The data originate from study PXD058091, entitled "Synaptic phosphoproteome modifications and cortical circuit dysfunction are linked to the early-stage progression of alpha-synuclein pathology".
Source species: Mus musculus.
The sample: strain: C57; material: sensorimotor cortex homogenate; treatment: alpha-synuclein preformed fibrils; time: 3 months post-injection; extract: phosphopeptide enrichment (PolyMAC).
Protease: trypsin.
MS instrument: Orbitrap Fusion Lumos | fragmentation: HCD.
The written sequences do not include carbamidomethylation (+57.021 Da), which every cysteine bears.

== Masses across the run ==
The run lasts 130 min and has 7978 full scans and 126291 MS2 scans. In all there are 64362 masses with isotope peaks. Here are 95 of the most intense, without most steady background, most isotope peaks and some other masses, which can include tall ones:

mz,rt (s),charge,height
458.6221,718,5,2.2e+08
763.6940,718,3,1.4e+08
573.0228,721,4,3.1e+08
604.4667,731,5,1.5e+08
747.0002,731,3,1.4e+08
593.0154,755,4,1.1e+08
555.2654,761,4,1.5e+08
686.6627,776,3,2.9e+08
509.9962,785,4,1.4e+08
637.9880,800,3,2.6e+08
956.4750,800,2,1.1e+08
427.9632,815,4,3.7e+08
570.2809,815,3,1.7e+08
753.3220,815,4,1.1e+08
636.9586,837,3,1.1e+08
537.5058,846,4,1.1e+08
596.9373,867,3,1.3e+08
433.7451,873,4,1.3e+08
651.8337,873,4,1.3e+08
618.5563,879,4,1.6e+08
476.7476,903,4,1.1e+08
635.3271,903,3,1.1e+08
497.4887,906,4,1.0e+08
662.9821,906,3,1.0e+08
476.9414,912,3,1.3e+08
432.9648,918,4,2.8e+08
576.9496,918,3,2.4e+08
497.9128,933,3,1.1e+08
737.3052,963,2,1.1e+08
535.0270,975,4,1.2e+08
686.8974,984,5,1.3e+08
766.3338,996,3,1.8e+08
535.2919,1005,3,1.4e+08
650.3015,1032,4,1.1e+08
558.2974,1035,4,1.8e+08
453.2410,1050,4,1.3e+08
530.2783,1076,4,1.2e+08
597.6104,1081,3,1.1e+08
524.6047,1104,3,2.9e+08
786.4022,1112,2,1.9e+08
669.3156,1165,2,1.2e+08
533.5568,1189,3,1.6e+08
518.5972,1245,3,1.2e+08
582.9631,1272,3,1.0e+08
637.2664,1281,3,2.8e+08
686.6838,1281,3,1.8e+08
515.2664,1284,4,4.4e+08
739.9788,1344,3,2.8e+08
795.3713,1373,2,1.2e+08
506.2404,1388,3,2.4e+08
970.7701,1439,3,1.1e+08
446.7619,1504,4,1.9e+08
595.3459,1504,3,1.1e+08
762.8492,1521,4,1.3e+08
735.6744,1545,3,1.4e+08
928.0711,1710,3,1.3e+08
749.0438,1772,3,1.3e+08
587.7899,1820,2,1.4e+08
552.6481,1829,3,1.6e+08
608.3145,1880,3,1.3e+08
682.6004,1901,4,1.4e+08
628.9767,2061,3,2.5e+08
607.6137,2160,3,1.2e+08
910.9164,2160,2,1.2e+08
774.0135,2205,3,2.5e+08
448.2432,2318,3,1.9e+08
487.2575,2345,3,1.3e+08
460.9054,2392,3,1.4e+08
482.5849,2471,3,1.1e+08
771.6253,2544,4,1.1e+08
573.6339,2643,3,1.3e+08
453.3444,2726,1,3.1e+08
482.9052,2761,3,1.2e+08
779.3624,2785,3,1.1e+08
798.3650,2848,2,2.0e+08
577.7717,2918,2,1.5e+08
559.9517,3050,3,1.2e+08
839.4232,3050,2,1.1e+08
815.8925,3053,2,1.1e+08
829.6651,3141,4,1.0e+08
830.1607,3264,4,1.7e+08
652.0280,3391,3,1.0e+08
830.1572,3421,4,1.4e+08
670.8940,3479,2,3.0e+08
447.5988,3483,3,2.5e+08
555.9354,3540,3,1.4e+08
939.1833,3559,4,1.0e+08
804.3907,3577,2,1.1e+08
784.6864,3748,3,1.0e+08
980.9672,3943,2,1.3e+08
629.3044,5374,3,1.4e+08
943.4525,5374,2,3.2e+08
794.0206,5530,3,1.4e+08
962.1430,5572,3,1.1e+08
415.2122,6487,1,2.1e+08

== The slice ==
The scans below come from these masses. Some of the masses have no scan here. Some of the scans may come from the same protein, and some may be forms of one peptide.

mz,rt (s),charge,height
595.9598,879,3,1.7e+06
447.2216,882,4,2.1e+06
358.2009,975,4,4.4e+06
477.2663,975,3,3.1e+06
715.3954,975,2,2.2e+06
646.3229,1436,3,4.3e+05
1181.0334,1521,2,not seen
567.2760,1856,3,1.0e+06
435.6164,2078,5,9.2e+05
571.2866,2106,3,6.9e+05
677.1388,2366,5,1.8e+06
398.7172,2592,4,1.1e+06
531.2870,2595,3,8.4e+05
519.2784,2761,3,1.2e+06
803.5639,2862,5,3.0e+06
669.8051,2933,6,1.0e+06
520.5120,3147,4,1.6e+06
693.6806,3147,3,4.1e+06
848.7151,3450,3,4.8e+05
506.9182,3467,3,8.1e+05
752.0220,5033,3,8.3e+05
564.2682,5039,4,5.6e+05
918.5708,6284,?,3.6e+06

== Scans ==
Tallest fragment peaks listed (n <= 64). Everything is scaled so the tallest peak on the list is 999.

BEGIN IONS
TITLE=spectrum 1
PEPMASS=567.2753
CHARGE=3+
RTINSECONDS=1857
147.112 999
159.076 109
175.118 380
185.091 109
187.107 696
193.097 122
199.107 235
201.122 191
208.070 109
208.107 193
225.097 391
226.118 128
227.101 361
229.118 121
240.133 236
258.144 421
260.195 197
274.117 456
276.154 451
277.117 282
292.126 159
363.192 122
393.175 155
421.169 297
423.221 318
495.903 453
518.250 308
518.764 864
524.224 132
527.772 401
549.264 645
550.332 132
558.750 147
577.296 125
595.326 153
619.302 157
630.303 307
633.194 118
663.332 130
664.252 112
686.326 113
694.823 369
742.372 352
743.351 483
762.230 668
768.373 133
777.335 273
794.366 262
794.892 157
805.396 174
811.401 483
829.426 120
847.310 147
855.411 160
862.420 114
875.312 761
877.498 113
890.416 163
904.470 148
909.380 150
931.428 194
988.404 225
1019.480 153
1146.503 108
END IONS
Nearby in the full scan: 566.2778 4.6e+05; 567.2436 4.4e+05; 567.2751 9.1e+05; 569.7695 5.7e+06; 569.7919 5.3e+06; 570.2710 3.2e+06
Annotated peaks: y1 147.112, a2 187.107, y13++ 743.351, y13+++ 495.903, y12++ 694.823, y5-NH3 518.250, y11++ 630.303, b14++ 777.335, y7 794.366, y8 931.428, y2-NH3 201.122, y6 663.332, y10 1146.503
Call: DVPELSQHMQESTAK, probability 90%
From: Dystonin (Dst, Q91ZU6)

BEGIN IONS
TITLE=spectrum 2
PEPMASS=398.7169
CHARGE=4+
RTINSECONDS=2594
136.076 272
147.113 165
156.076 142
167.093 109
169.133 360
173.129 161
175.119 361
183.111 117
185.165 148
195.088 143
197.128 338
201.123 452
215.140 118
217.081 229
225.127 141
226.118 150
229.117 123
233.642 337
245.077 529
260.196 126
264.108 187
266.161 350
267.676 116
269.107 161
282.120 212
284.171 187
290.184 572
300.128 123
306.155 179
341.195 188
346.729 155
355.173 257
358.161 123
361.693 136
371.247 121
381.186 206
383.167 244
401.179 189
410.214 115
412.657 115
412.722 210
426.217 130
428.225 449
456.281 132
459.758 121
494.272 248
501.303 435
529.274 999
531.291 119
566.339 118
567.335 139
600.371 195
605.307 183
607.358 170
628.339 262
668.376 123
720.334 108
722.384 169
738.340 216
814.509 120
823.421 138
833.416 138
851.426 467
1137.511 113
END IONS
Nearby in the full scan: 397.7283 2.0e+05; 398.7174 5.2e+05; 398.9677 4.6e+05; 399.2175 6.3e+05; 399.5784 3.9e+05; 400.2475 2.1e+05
Annotated peaks: y5 529.274, b7 851.426, y4 428.225, b2 266.161, y6 628.339, b4 494.272, internal TSGH 383.167, internal SGH 282.120, b3 381.186, y3 341.195, internal SGH-H2O 264.108, y2 284.171, b5 607.358, b6 722.384, y1 147.113, b7-H2O 833.416, b6++ 361.693, b7++ 426.217, internal IDE 358.161, y4-H2O 410.214
Call: HKDIIDELVTSGHK, probability 99%
From: Dystonin (Dst, Q91ZU6)

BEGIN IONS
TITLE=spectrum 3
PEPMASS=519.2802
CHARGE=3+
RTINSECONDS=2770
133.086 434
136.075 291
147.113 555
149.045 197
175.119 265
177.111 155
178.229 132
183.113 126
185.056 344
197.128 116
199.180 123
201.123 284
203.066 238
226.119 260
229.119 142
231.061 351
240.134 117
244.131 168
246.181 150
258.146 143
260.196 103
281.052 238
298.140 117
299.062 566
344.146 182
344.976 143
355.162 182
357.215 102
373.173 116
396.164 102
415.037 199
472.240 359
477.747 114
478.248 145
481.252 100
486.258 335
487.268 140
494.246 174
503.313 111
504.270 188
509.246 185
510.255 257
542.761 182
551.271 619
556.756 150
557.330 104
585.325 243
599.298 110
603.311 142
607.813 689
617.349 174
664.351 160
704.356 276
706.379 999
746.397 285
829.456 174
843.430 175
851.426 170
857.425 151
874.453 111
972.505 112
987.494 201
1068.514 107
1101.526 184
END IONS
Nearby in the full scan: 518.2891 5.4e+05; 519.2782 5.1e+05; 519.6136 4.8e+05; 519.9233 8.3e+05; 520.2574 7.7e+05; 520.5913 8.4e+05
Annotated peaks: y1 147.113, b4 472.240, y8++ 486.258, y6 746.397, b2-H2O 226.119, b5 585.325, y4 504.270, b3-H2O 355.162, y5 617.349, b2 244.131, y7-NH3 857.425, y2 246.181, b3 373.173, y8-NH3++ 477.747, y7 874.453, a5 557.330, y3-H2O 357.215
Call: DKEVIPQEIEEVK, probability 99%
From: Dystonin (Dst, Q91ZU6)
Another precursor seems to contribute: DDILNGSHPVSFEK [z=3] - b2 231.061, b3 344.146, y4 510.255, y6 706.379, y9 987.494

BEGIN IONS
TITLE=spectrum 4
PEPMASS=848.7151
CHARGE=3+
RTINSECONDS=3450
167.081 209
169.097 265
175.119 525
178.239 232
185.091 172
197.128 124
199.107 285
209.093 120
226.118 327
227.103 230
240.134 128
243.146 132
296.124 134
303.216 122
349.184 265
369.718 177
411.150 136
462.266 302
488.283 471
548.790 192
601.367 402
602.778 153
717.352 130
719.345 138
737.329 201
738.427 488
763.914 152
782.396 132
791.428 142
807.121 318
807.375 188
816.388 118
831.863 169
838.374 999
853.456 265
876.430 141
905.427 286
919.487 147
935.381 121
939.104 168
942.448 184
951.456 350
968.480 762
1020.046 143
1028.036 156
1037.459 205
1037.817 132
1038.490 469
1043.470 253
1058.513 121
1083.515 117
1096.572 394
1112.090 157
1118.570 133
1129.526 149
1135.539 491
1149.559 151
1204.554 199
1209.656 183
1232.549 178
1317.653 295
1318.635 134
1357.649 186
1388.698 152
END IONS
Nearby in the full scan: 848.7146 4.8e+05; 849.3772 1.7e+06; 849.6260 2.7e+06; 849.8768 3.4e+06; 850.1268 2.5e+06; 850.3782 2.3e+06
Annotated peaks: y7 838.374, y1 175.119, y10 1135.539, y9 1038.490, y8 951.456, b2-NH3 226.118, y4 462.266, y12-H3PO4 1317.653, y3 349.184, y6 737.329, y11-H3PO4 1204.554, y11-H3PO4++ 602.778, y13-H3PO4 1388.698, b10 1129.526, b2 243.146
Call: NKQEDLNSEALS[Phospho]PSITCDLSSR, probability 98%
From: Activating transcription factor 7-interacting protein 1 (Atf7ip, Q7TT18)

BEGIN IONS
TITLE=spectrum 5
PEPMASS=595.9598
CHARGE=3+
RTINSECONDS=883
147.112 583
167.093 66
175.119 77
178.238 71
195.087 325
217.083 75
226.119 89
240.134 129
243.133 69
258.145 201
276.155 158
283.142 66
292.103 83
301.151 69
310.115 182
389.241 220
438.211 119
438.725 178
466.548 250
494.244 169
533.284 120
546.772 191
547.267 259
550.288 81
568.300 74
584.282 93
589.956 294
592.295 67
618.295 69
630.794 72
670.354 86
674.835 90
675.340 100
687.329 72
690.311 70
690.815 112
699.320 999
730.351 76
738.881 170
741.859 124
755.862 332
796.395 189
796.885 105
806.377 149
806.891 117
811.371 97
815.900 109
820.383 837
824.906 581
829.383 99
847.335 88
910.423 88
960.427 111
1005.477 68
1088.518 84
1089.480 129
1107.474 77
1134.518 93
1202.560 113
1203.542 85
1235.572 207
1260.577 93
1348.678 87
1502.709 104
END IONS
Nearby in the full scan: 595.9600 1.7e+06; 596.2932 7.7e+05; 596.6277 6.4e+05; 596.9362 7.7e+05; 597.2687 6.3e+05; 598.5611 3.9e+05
Annotated peaks: b12++ 699.320, b14++ 820.383, y1 147.112, y14++ 824.906, b13++ 755.862, b2 195.087, prec-H2O+++ 589.956, y3 389.241, y10 1235.572, y2-H2O 258.145, y13++ 796.395, b3 310.115, y7++ 438.725, y12++ 738.881, y8-H2O++ 494.244, y2 276.155, b5-H2O 533.284, b4 438.211, b12-NH3++ 690.815, y14-H2O++ 815.900, y11++ M+1 675.340, b14-H2O++ 811.371, y9 1134.518, y11++ 674.835, b8 910.423, y11 1348.678, b3-H2O 292.103, b12-H2O++ 690.311, y10++ 618.295, internal LE 243.133, internal GDK 301.151, y8 1005.477, a2 167.093
Call: HGDKLTEEERSDLEK, probability 99%
From: Dystonin (Dst, Q91ZU6)

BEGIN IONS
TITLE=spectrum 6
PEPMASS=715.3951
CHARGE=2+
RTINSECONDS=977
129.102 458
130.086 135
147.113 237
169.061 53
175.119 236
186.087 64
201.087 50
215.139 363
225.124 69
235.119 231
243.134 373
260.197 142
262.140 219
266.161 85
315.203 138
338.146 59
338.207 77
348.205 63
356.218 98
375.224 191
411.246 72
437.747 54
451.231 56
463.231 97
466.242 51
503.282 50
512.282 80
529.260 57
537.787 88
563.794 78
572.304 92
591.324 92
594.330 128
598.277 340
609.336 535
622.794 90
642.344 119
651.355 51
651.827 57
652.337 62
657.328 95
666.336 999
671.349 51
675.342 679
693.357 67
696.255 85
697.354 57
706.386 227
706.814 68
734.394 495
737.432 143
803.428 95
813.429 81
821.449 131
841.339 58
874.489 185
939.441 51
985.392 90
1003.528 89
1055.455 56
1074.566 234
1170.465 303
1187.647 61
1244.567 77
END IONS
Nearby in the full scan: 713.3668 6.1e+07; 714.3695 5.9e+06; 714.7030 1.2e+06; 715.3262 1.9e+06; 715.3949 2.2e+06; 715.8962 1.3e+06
Annotated peaks: b6-H2O 675.342, y5 609.336, y1-H2O 129.102, b2 243.134, a2 215.139, y1 147.113, y9 1074.566, internal PH 235.119, prec-H2O++ 706.386, y2 262.140, y3 375.224, y7 874.489, y6 737.432, y1-NH3 130.086, b7 821.449, y10++ 594.330, b11++ 642.344, b3 356.218, internal PHID 463.231, y5-H2O 591.324, y8 1003.528, y9++ 537.787, internal HK 266.161, y4 512.282, b3-H2O 338.207, b2-H2O 225.124, b6 693.357, internal PHI 348.205, y10 1187.647, internal AEH 338.146, internal IAEH 451.231, y7++ 437.747, internal AEHK 466.242, internal AE 201.087
Call: ELIAEHKPHIDK, probability 99%
From: Dystonin (Dst, Q91ZU6)

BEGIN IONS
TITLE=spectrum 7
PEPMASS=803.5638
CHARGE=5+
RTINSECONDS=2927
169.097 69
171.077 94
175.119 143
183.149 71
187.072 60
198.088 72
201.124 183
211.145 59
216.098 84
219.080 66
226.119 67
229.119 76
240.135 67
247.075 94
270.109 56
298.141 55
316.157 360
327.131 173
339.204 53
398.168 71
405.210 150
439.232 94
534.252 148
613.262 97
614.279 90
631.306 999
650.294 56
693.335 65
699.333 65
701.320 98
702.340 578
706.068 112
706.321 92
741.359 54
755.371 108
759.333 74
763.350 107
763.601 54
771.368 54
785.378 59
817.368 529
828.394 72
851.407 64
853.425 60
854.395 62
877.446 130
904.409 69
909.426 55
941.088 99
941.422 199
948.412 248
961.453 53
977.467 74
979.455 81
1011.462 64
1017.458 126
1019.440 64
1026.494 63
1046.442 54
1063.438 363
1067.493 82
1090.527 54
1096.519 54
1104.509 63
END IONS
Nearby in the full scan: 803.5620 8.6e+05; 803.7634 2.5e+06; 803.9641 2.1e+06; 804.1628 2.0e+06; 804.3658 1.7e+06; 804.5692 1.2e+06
Annotated peaks: b6 631.306, b7 702.340, b5 534.252, y1 175.119, b8-H2O 755.371, b2 171.077, b10 1067.493, y7-H2O 977.467, internal PAA 240.135
Call: [Acetyl]-AGYLSPAAYMYVEEQEY[Phospho]LQAYEDVLERYKDER, probability 15% or [Acetyl]-AGYLSPAAYMYVEEQEYLQAYEDVLERY[Phospho]KDER, probability 15% or [Acetyl]-AGYLSPAAYMYVEEQEYLQAY[Phospho]EDVLERYKDER, probability 15% or [Acetyl]-AGYLSPAAYMY[Phospho]VEEQEYLQAYEDVLERYKDER, probability 10% or another sequence or form, probability 45%
The site of the modification is ambiguous.
From: Dystonin (Dst, Q91ZU6), if the peptide is right

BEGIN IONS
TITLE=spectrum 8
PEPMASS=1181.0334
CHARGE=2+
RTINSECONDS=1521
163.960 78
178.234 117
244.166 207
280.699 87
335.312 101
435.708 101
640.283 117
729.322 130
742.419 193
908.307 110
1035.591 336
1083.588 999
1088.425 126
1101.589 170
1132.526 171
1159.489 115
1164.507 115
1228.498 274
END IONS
Annotated peaks: y11 1035.591, b13-H3PO4 1228.498, y2 244.166, y8 742.419, b8 729.322, b7-H2O 640.283, b12 1159.489
Call: STSASSHACQAAS[Phospho]PPVPAAASTPK, probability 90%
From: Dystonin (Dst, Q91ZU6)

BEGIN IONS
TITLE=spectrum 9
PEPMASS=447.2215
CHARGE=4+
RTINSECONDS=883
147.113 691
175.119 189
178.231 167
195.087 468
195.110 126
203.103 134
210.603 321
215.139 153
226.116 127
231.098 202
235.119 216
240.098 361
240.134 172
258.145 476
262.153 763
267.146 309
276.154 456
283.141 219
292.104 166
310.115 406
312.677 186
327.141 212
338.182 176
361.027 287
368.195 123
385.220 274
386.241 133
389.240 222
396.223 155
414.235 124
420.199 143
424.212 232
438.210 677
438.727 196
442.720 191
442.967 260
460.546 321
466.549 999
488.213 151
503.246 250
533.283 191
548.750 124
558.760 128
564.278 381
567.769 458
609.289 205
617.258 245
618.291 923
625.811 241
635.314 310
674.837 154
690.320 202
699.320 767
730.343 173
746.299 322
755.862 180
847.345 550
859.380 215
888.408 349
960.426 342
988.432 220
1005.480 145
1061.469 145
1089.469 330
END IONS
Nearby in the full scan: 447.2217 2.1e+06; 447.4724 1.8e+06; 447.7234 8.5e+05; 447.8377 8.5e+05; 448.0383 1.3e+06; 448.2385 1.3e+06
Same neutral mass as scan 5, in a different charge state and at about the same time. Recurring here: that scan's b13++, y1, y2, y3, y7++, y8, y10++ and y11++.
Annotated peaks: b12+++ 466.549, y10++ 618.291, b12++ 699.320, y1 147.113, b4 438.210, y2-H2O 258.145, b2 195.087, y9++ 567.769, y2 276.154, b3 310.115, b4-H2O++ 210.603, b6-NH3 635.314, b5-H2O++ 267.146, prec-NH3++++ 442.967, y8++ 503.246, y3 389.240, y10-H2O++ 609.289, b12-H2O++ 690.320, internal TE 231.098, y7++ 438.727, b5-H2O 533.283, prec-H2O++++ 442.720, b13++ 755.862, b3-H2O 292.104, y11++ 674.837, internal LT 215.139, internal ERSD 488.213, y8 1005.480, b4-H2O 420.199, internal TE-CO 203.103, y9-H2O++ 558.760, internal GDKL 414.235
Call: HGDKLTEEERSDLEK, probability 99%
From: Dystonin (Dst, Q91ZU6)

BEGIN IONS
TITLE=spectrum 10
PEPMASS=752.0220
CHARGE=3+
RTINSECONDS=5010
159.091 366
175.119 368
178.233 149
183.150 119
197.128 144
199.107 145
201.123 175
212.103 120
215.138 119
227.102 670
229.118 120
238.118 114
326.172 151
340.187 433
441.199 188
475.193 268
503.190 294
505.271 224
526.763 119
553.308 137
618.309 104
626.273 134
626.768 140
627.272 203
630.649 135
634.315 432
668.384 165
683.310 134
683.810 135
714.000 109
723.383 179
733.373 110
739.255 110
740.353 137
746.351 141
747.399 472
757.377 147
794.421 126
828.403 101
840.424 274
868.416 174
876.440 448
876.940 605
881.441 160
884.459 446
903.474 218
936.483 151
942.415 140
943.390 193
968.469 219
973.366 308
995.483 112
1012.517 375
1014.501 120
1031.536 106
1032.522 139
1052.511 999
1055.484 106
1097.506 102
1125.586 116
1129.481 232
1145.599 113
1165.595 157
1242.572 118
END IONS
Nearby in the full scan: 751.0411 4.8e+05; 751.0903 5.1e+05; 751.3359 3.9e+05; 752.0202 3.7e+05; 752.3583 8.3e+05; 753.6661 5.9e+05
Annotated peaks: y14++ M+1 876.940, y6 747.399, y14++ 876.440, y7 884.459, y5 634.315, y8 1012.517, y1 175.119, Imm-W 159.091, b4 503.190, a4 475.193, y4 505.271, internal PLDD 441.199, internal PLD 326.172, prec-NH3+++ 746.351, y8-NH3 995.483
Call: DSYHPLDDWIQHIETTQR, probability 99%
From: Dystonin (Dst, Q91ZU6)

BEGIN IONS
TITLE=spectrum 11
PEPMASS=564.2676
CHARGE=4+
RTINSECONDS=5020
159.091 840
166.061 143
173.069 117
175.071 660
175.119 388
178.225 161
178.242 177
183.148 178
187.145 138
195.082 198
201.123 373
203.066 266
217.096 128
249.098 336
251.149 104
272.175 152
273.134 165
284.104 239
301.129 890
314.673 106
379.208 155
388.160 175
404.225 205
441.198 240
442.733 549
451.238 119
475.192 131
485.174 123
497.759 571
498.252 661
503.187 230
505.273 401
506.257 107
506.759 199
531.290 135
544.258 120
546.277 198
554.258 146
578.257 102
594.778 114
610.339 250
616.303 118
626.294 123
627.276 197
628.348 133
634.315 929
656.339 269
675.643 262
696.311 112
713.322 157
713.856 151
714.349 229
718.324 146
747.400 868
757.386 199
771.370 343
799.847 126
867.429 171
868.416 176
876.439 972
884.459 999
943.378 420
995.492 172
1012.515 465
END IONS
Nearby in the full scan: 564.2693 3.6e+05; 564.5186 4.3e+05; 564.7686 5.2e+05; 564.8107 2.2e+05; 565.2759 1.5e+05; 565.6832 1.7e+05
Same neutral mass as scan 10, in a different charge state and at about the same time. The peaks in common include that scan's b4, y1, y4, y5, y6, y7, y8 and y14++.
Annotated peaks: y7 884.459, y14++ 876.439, y5 634.315, internal YH 301.129, y6 747.400, Imm-W 159.091, y8-NH3++ 498.252, a2 175.071, y8-H2O++ 497.759, y7++ 442.733, y8 1012.515, b8 943.378, y4 505.273, y1 175.119, y12++ 771.370, y10++ 656.339, b2 203.066, internal PLDD 441.198, b4 503.187, y3 404.225, y8++ 506.759, internal PLDDW 627.276, internal SYH 388.160, y8-NH3 995.492, y7-NH3 867.429, internal YH-CO 273.134, b6 713.322, internal IQH 379.208, y11++ 713.856, a4 475.192, b4-H2O 485.174, y5-H2O 616.303, internal HI 251.149
Call: DSYHPLDDWIQHIETTQR, probability 99%
From: Dystonin (Dst, Q91ZU6)

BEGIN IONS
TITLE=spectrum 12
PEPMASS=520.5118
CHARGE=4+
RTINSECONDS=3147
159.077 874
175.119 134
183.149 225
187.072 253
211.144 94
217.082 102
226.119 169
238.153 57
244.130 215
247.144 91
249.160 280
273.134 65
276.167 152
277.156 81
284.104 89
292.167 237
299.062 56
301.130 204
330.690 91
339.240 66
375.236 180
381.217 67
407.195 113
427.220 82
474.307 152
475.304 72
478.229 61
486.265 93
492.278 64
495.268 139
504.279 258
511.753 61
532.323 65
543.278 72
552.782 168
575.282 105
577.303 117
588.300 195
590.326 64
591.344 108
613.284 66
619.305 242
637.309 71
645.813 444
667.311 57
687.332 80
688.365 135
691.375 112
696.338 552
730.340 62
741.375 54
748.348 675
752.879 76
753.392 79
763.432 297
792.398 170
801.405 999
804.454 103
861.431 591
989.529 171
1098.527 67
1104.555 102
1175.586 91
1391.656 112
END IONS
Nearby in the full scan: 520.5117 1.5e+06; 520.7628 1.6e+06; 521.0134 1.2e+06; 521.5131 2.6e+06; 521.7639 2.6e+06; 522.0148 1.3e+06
Annotated peaks: y14++ 801.405, a2 159.077, y6 748.348, y7 861.431, y12++ 696.338, y11++ 645.813, y4 504.279, b2 187.072, y5 619.305, internal YK 292.167, internal PI-CO 183.149, y4-NH3++ 244.130, y10++ 588.300, y3 375.236, y8 989.529, y14-H2O++ 792.398, y9++ 552.782, y2 276.167, y8++ 495.268, b6 688.365, y1 175.119, y15+++ 577.303, y12 1391.656, b5 575.282, y9 1104.555, internal TD 217.082, internal PI 211.144, y4-H2O 486.265, y10 1175.586, internal PITD 427.220, y12-H2O++ 687.332, y13++ 752.879, internal PITDAD 613.284, internal KPI 339.240, y6-H2O 730.340, b4 478.229
Call: DAYKPITDADKIEDEVTR, probability 99%
From: Dystonin (Dst, Q91ZU6)

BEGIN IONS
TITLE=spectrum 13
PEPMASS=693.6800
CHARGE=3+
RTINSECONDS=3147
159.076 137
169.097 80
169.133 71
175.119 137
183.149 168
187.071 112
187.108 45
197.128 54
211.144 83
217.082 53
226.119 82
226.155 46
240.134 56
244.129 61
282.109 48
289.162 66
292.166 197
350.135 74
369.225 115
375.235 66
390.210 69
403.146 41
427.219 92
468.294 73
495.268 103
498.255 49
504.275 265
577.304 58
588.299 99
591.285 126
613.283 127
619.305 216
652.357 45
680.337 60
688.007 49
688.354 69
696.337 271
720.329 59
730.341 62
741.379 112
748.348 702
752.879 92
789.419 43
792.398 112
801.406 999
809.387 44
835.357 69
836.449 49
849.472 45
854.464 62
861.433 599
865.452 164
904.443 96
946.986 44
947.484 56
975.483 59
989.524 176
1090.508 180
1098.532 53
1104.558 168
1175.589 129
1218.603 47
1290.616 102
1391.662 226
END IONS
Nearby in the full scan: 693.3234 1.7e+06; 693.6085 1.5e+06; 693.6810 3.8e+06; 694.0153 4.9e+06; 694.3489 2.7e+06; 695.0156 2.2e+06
Same neutral mass as scan 12, at another charge and at about the same time. The peaks in common include that scan's y9, y10, y10++, y12, y12++, y13++, y14++ and y15+++.
Annotated peaks: y14++ 801.406, y6 748.348, y7 861.433, y12++ 696.337, y4 504.275, y12 1391.662, y5 619.305, internal YK 292.166, b10 1090.508, y8 989.524, internal PI-CO 183.149, y9 1104.558, y15++ 865.452, y1 175.119, a2 159.076, y10 1175.589, internal PITDAD 613.283, y14-H2O++ 792.398, b2 187.071, y8++ 495.268, y11 1290.616, y10++ 588.299, b8 904.443, internal PITD 427.219, y13++ 752.879, internal PI 211.144, b3 350.135, y3 375.235, y6-H2O 730.341, y4-NH3++ 244.129, b9 975.483, y15+++ 577.304, a9 947.484, internal TD 217.082, prec-NH3+++ 688.007, internal PITDA 498.255, b11 1218.603, internal KP 226.155, y16++ 946.986, b7 789.419, internal TDAD 403.146
Call: DAYKPITDADKIEDEVTR, probability 99%
From: Dystonin (Dst, Q91ZU6)

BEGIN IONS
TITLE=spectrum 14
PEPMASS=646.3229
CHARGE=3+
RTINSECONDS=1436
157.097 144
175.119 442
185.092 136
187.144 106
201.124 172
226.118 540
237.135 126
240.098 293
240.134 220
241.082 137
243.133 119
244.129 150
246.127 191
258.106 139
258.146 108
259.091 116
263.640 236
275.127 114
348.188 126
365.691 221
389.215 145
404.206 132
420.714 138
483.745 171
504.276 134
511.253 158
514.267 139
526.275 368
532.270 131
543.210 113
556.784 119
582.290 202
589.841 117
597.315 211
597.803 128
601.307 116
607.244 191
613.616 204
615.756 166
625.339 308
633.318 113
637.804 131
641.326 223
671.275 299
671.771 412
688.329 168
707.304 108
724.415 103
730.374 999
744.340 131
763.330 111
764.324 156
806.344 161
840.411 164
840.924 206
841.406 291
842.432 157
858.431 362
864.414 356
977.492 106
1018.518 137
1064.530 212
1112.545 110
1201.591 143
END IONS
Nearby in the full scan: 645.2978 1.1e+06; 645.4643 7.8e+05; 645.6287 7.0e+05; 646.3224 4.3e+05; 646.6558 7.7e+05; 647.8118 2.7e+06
Annotated peaks: y8 864.414, b2-H2O 240.098, y10 1064.530, y5 582.290, y4 511.253, y2-NH3 244.129, y11 1201.591, b2 258.106, b2-NH3 241.082, y7++ 404.206, y3 348.188, b10-H2O++ 556.784, y11++ 601.307, b10-H2O 1112.545, y9 977.492
Call: EQLEVHHSLGPQAYSNK, probability 99%
From: Dystonin (Dst, Q91ZU6)

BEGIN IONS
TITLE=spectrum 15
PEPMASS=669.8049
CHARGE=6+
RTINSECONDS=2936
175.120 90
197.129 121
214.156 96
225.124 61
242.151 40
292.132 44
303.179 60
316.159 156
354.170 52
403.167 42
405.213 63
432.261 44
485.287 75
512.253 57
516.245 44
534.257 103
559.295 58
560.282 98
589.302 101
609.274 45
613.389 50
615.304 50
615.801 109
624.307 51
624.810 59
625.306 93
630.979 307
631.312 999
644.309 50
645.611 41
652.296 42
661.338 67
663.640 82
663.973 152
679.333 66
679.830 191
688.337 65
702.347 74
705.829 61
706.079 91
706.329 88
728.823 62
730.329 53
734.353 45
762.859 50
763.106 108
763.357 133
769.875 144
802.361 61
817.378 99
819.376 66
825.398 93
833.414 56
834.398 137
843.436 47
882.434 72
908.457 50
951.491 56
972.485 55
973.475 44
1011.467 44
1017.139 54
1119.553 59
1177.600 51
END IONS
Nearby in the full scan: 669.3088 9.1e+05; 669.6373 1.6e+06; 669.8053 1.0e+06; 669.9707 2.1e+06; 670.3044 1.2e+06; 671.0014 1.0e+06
Annotated peaks: b6 631.312, b5 534.257, y1 175.120, b7 702.347, internal YLQ 405.213, y9++ 644.309, b5-H2O 516.245
Call: [Acetyl]-AGYLSPAAYMYVEEQEYLQAYEDVLERY[Phospho]KDER, probability 45% or another sequence or form, probability 55%
From: Dystonin (Dst, Q91ZU6), if the peptide is right

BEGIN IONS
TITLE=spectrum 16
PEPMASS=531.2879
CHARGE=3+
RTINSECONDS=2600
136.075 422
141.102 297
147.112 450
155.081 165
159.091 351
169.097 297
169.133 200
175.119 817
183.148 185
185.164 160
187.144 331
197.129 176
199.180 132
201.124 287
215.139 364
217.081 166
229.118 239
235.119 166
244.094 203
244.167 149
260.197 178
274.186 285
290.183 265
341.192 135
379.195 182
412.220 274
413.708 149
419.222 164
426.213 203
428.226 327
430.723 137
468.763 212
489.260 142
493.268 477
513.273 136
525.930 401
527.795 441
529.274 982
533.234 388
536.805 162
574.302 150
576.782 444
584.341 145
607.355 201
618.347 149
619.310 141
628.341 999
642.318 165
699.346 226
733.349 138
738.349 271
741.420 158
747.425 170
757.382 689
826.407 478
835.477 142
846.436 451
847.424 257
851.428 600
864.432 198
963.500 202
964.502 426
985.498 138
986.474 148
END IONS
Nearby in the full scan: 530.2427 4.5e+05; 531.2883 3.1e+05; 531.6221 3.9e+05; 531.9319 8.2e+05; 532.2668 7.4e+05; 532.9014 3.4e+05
Same neutral mass as scan 2, in a different charge state and at about the same time. Shared peaks include that scan's b5, b7, b7++, y1, y3, y4, y5 and y6.
Annotated peaks: y6 628.341, y5 529.274, b7 851.428, y1 147.112, b8 964.502, y4 428.226, b7++ 426.213, b5 607.355, y7 741.420, b10-NH3++ 574.302, y9 985.498, y3 341.192
Call: HKDIIDELVTSGHK, probability 99%
From: Dystonin (Dst, Q91ZU6)

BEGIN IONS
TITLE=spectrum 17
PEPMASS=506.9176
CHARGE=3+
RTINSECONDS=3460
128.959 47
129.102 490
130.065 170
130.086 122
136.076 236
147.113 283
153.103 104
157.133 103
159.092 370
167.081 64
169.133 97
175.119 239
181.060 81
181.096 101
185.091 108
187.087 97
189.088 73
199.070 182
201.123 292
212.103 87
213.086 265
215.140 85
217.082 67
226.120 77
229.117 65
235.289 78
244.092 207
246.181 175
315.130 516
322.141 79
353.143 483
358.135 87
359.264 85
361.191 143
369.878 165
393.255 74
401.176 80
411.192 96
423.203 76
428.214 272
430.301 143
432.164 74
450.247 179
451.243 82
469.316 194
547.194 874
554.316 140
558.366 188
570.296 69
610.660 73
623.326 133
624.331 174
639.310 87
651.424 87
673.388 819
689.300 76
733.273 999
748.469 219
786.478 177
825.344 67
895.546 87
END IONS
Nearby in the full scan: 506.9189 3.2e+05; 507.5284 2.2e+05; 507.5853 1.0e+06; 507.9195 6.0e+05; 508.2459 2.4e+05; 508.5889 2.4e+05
Annotated peaks: b5 733.273, b4 547.194, y6 673.388, internal DQA 315.130, y1-H2O 129.102, Imm-W 159.092, y1 147.113, internal IDQA 428.214, y5 558.366, y7 786.478, y2 246.181, y4 430.301, y1-NH3 130.086, b5-H2O++ 358.135, y3 359.264, b3 432.164
Call: DRCDWIDQAIVK, probability 99%
From: Dystonin (Dst, Q91ZU6)

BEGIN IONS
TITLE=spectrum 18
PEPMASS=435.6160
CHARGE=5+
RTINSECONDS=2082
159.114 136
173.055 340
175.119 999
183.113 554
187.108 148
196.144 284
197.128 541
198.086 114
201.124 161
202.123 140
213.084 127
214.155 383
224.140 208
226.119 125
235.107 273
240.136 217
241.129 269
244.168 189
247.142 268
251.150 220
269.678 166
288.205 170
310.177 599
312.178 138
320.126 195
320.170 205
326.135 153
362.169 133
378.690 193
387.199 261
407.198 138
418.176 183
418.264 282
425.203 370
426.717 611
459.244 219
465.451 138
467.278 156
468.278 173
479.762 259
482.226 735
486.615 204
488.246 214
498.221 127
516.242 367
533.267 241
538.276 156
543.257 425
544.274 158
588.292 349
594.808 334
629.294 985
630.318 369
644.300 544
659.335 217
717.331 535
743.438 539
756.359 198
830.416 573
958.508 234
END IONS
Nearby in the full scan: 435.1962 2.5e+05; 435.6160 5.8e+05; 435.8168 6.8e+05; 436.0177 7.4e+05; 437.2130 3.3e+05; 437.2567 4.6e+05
Annotated peaks: y1 175.119, y6 830.416, b5 644.300, y5 717.331, y10++ 630.318, b4 516.242, y4 588.292, y9++ 594.808, b2-NH3 241.129, b3 387.199, y7++ 479.762, y7 958.508, y3 459.244, a4 488.246, y7+++ 320.170, y8++ 544.274, y6-NH3++ 407.198, y2 312.178, b4-H2O 498.221
Call: TREEQVDGATEKLEEFHR, probability 99%
From: Dystonin (Dst, Q91ZU6)

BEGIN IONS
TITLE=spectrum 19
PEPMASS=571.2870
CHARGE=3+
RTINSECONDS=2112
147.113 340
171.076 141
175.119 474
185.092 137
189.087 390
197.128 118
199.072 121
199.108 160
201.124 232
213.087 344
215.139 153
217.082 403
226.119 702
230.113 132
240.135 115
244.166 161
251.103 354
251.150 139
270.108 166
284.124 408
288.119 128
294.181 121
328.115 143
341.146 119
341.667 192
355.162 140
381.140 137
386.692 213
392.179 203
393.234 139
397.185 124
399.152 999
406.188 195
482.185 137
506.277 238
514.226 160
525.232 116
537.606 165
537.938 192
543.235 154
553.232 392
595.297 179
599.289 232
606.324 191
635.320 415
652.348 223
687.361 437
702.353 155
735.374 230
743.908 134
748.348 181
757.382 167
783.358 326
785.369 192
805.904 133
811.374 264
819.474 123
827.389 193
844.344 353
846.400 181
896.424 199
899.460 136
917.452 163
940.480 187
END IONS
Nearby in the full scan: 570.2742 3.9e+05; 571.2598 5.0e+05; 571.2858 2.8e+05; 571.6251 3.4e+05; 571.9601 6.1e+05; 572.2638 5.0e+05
Annotated peaks: y1 175.119, y5 635.320, y4 506.277, y6++ 386.692, b7 827.389, y13+++ M+1 537.938, b8 940.480, y12++ 757.382, y13+++ 537.606, b2 199.108, y13++ 805.904, b3-H2O 294.181
Call: TPLERDDLHESMLR, probability 99%
From: Dystonin (Dst, Q91ZU6)

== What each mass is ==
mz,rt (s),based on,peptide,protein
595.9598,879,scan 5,HGDKLTEEERSDLEK,Dst
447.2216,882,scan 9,HGDKLTEEERSDLEK,Dst
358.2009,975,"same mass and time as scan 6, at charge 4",ELIAEHKPHIDK,Dst
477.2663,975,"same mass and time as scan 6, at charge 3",ELIAEHKPHIDK,Dst
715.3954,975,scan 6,ELIAEHKPHIDK,Dst
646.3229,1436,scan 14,EQLEVHHSLGPQAYSNK,Dst
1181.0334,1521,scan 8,STSASSHACQAAS[Phospho]PPVPAAASTPK,Dst
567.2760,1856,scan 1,DVPELSQHMQESTAK,Dst
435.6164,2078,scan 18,TREEQVDGATEKLEEFHR,Dst
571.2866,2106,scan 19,TPLERDDLHESMLR,Dst
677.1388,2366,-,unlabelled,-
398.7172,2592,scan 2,HKDIIDELVTSGHK,Dst
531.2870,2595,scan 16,HKDIIDELVTSGHK,Dst
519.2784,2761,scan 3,DKEVIPQEIEEVK,Dst
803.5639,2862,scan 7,[Acetyl]-AGYLSPAAYMYVEEQEY[Phospho]LQAYEDVLERYKDER (only a guess),"Dst, if the peptide is right"
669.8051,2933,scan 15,[Acetyl]-AGYLSPAAYMYVEEQEYLQAYEDVLERY[Phospho]KDER (only a guess),"Dst, if the peptide is right"
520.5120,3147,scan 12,DAYKPITDADKIEDEVTR,Dst
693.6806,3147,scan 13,DAYKPITDADKIEDEVTR,Dst
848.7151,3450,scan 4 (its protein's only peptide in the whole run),NKQEDLNSEALS[Phospho]PSITCDLSSR,Atf7ip (rests on one peptide)
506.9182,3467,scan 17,DRCDWIDQAIVK,Dst
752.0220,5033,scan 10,DSYHPLDDWIQHIETTQR,Dst
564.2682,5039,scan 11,DSYHPLDDWIQHIETTQR,Dst
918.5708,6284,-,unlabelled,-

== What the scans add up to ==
- Scans 1, 2, 3, 5, 6, 8, 9, 10, 11, 12, 13, 14, 16, 17, 18 and 19: 12 peptides of Dystonin (Dst, Q91ZU6). These scans cover residues 1091-1104, 1296-1313, 1501-1515, 4229-4243, 4657-4668, 5014-5030, 5202-5219, 5703-5716, 5807-5818, 6880-6892, 7089-7106 and 7242-7265 of its 7393 residues. Scans 7 and 15 may belong here too.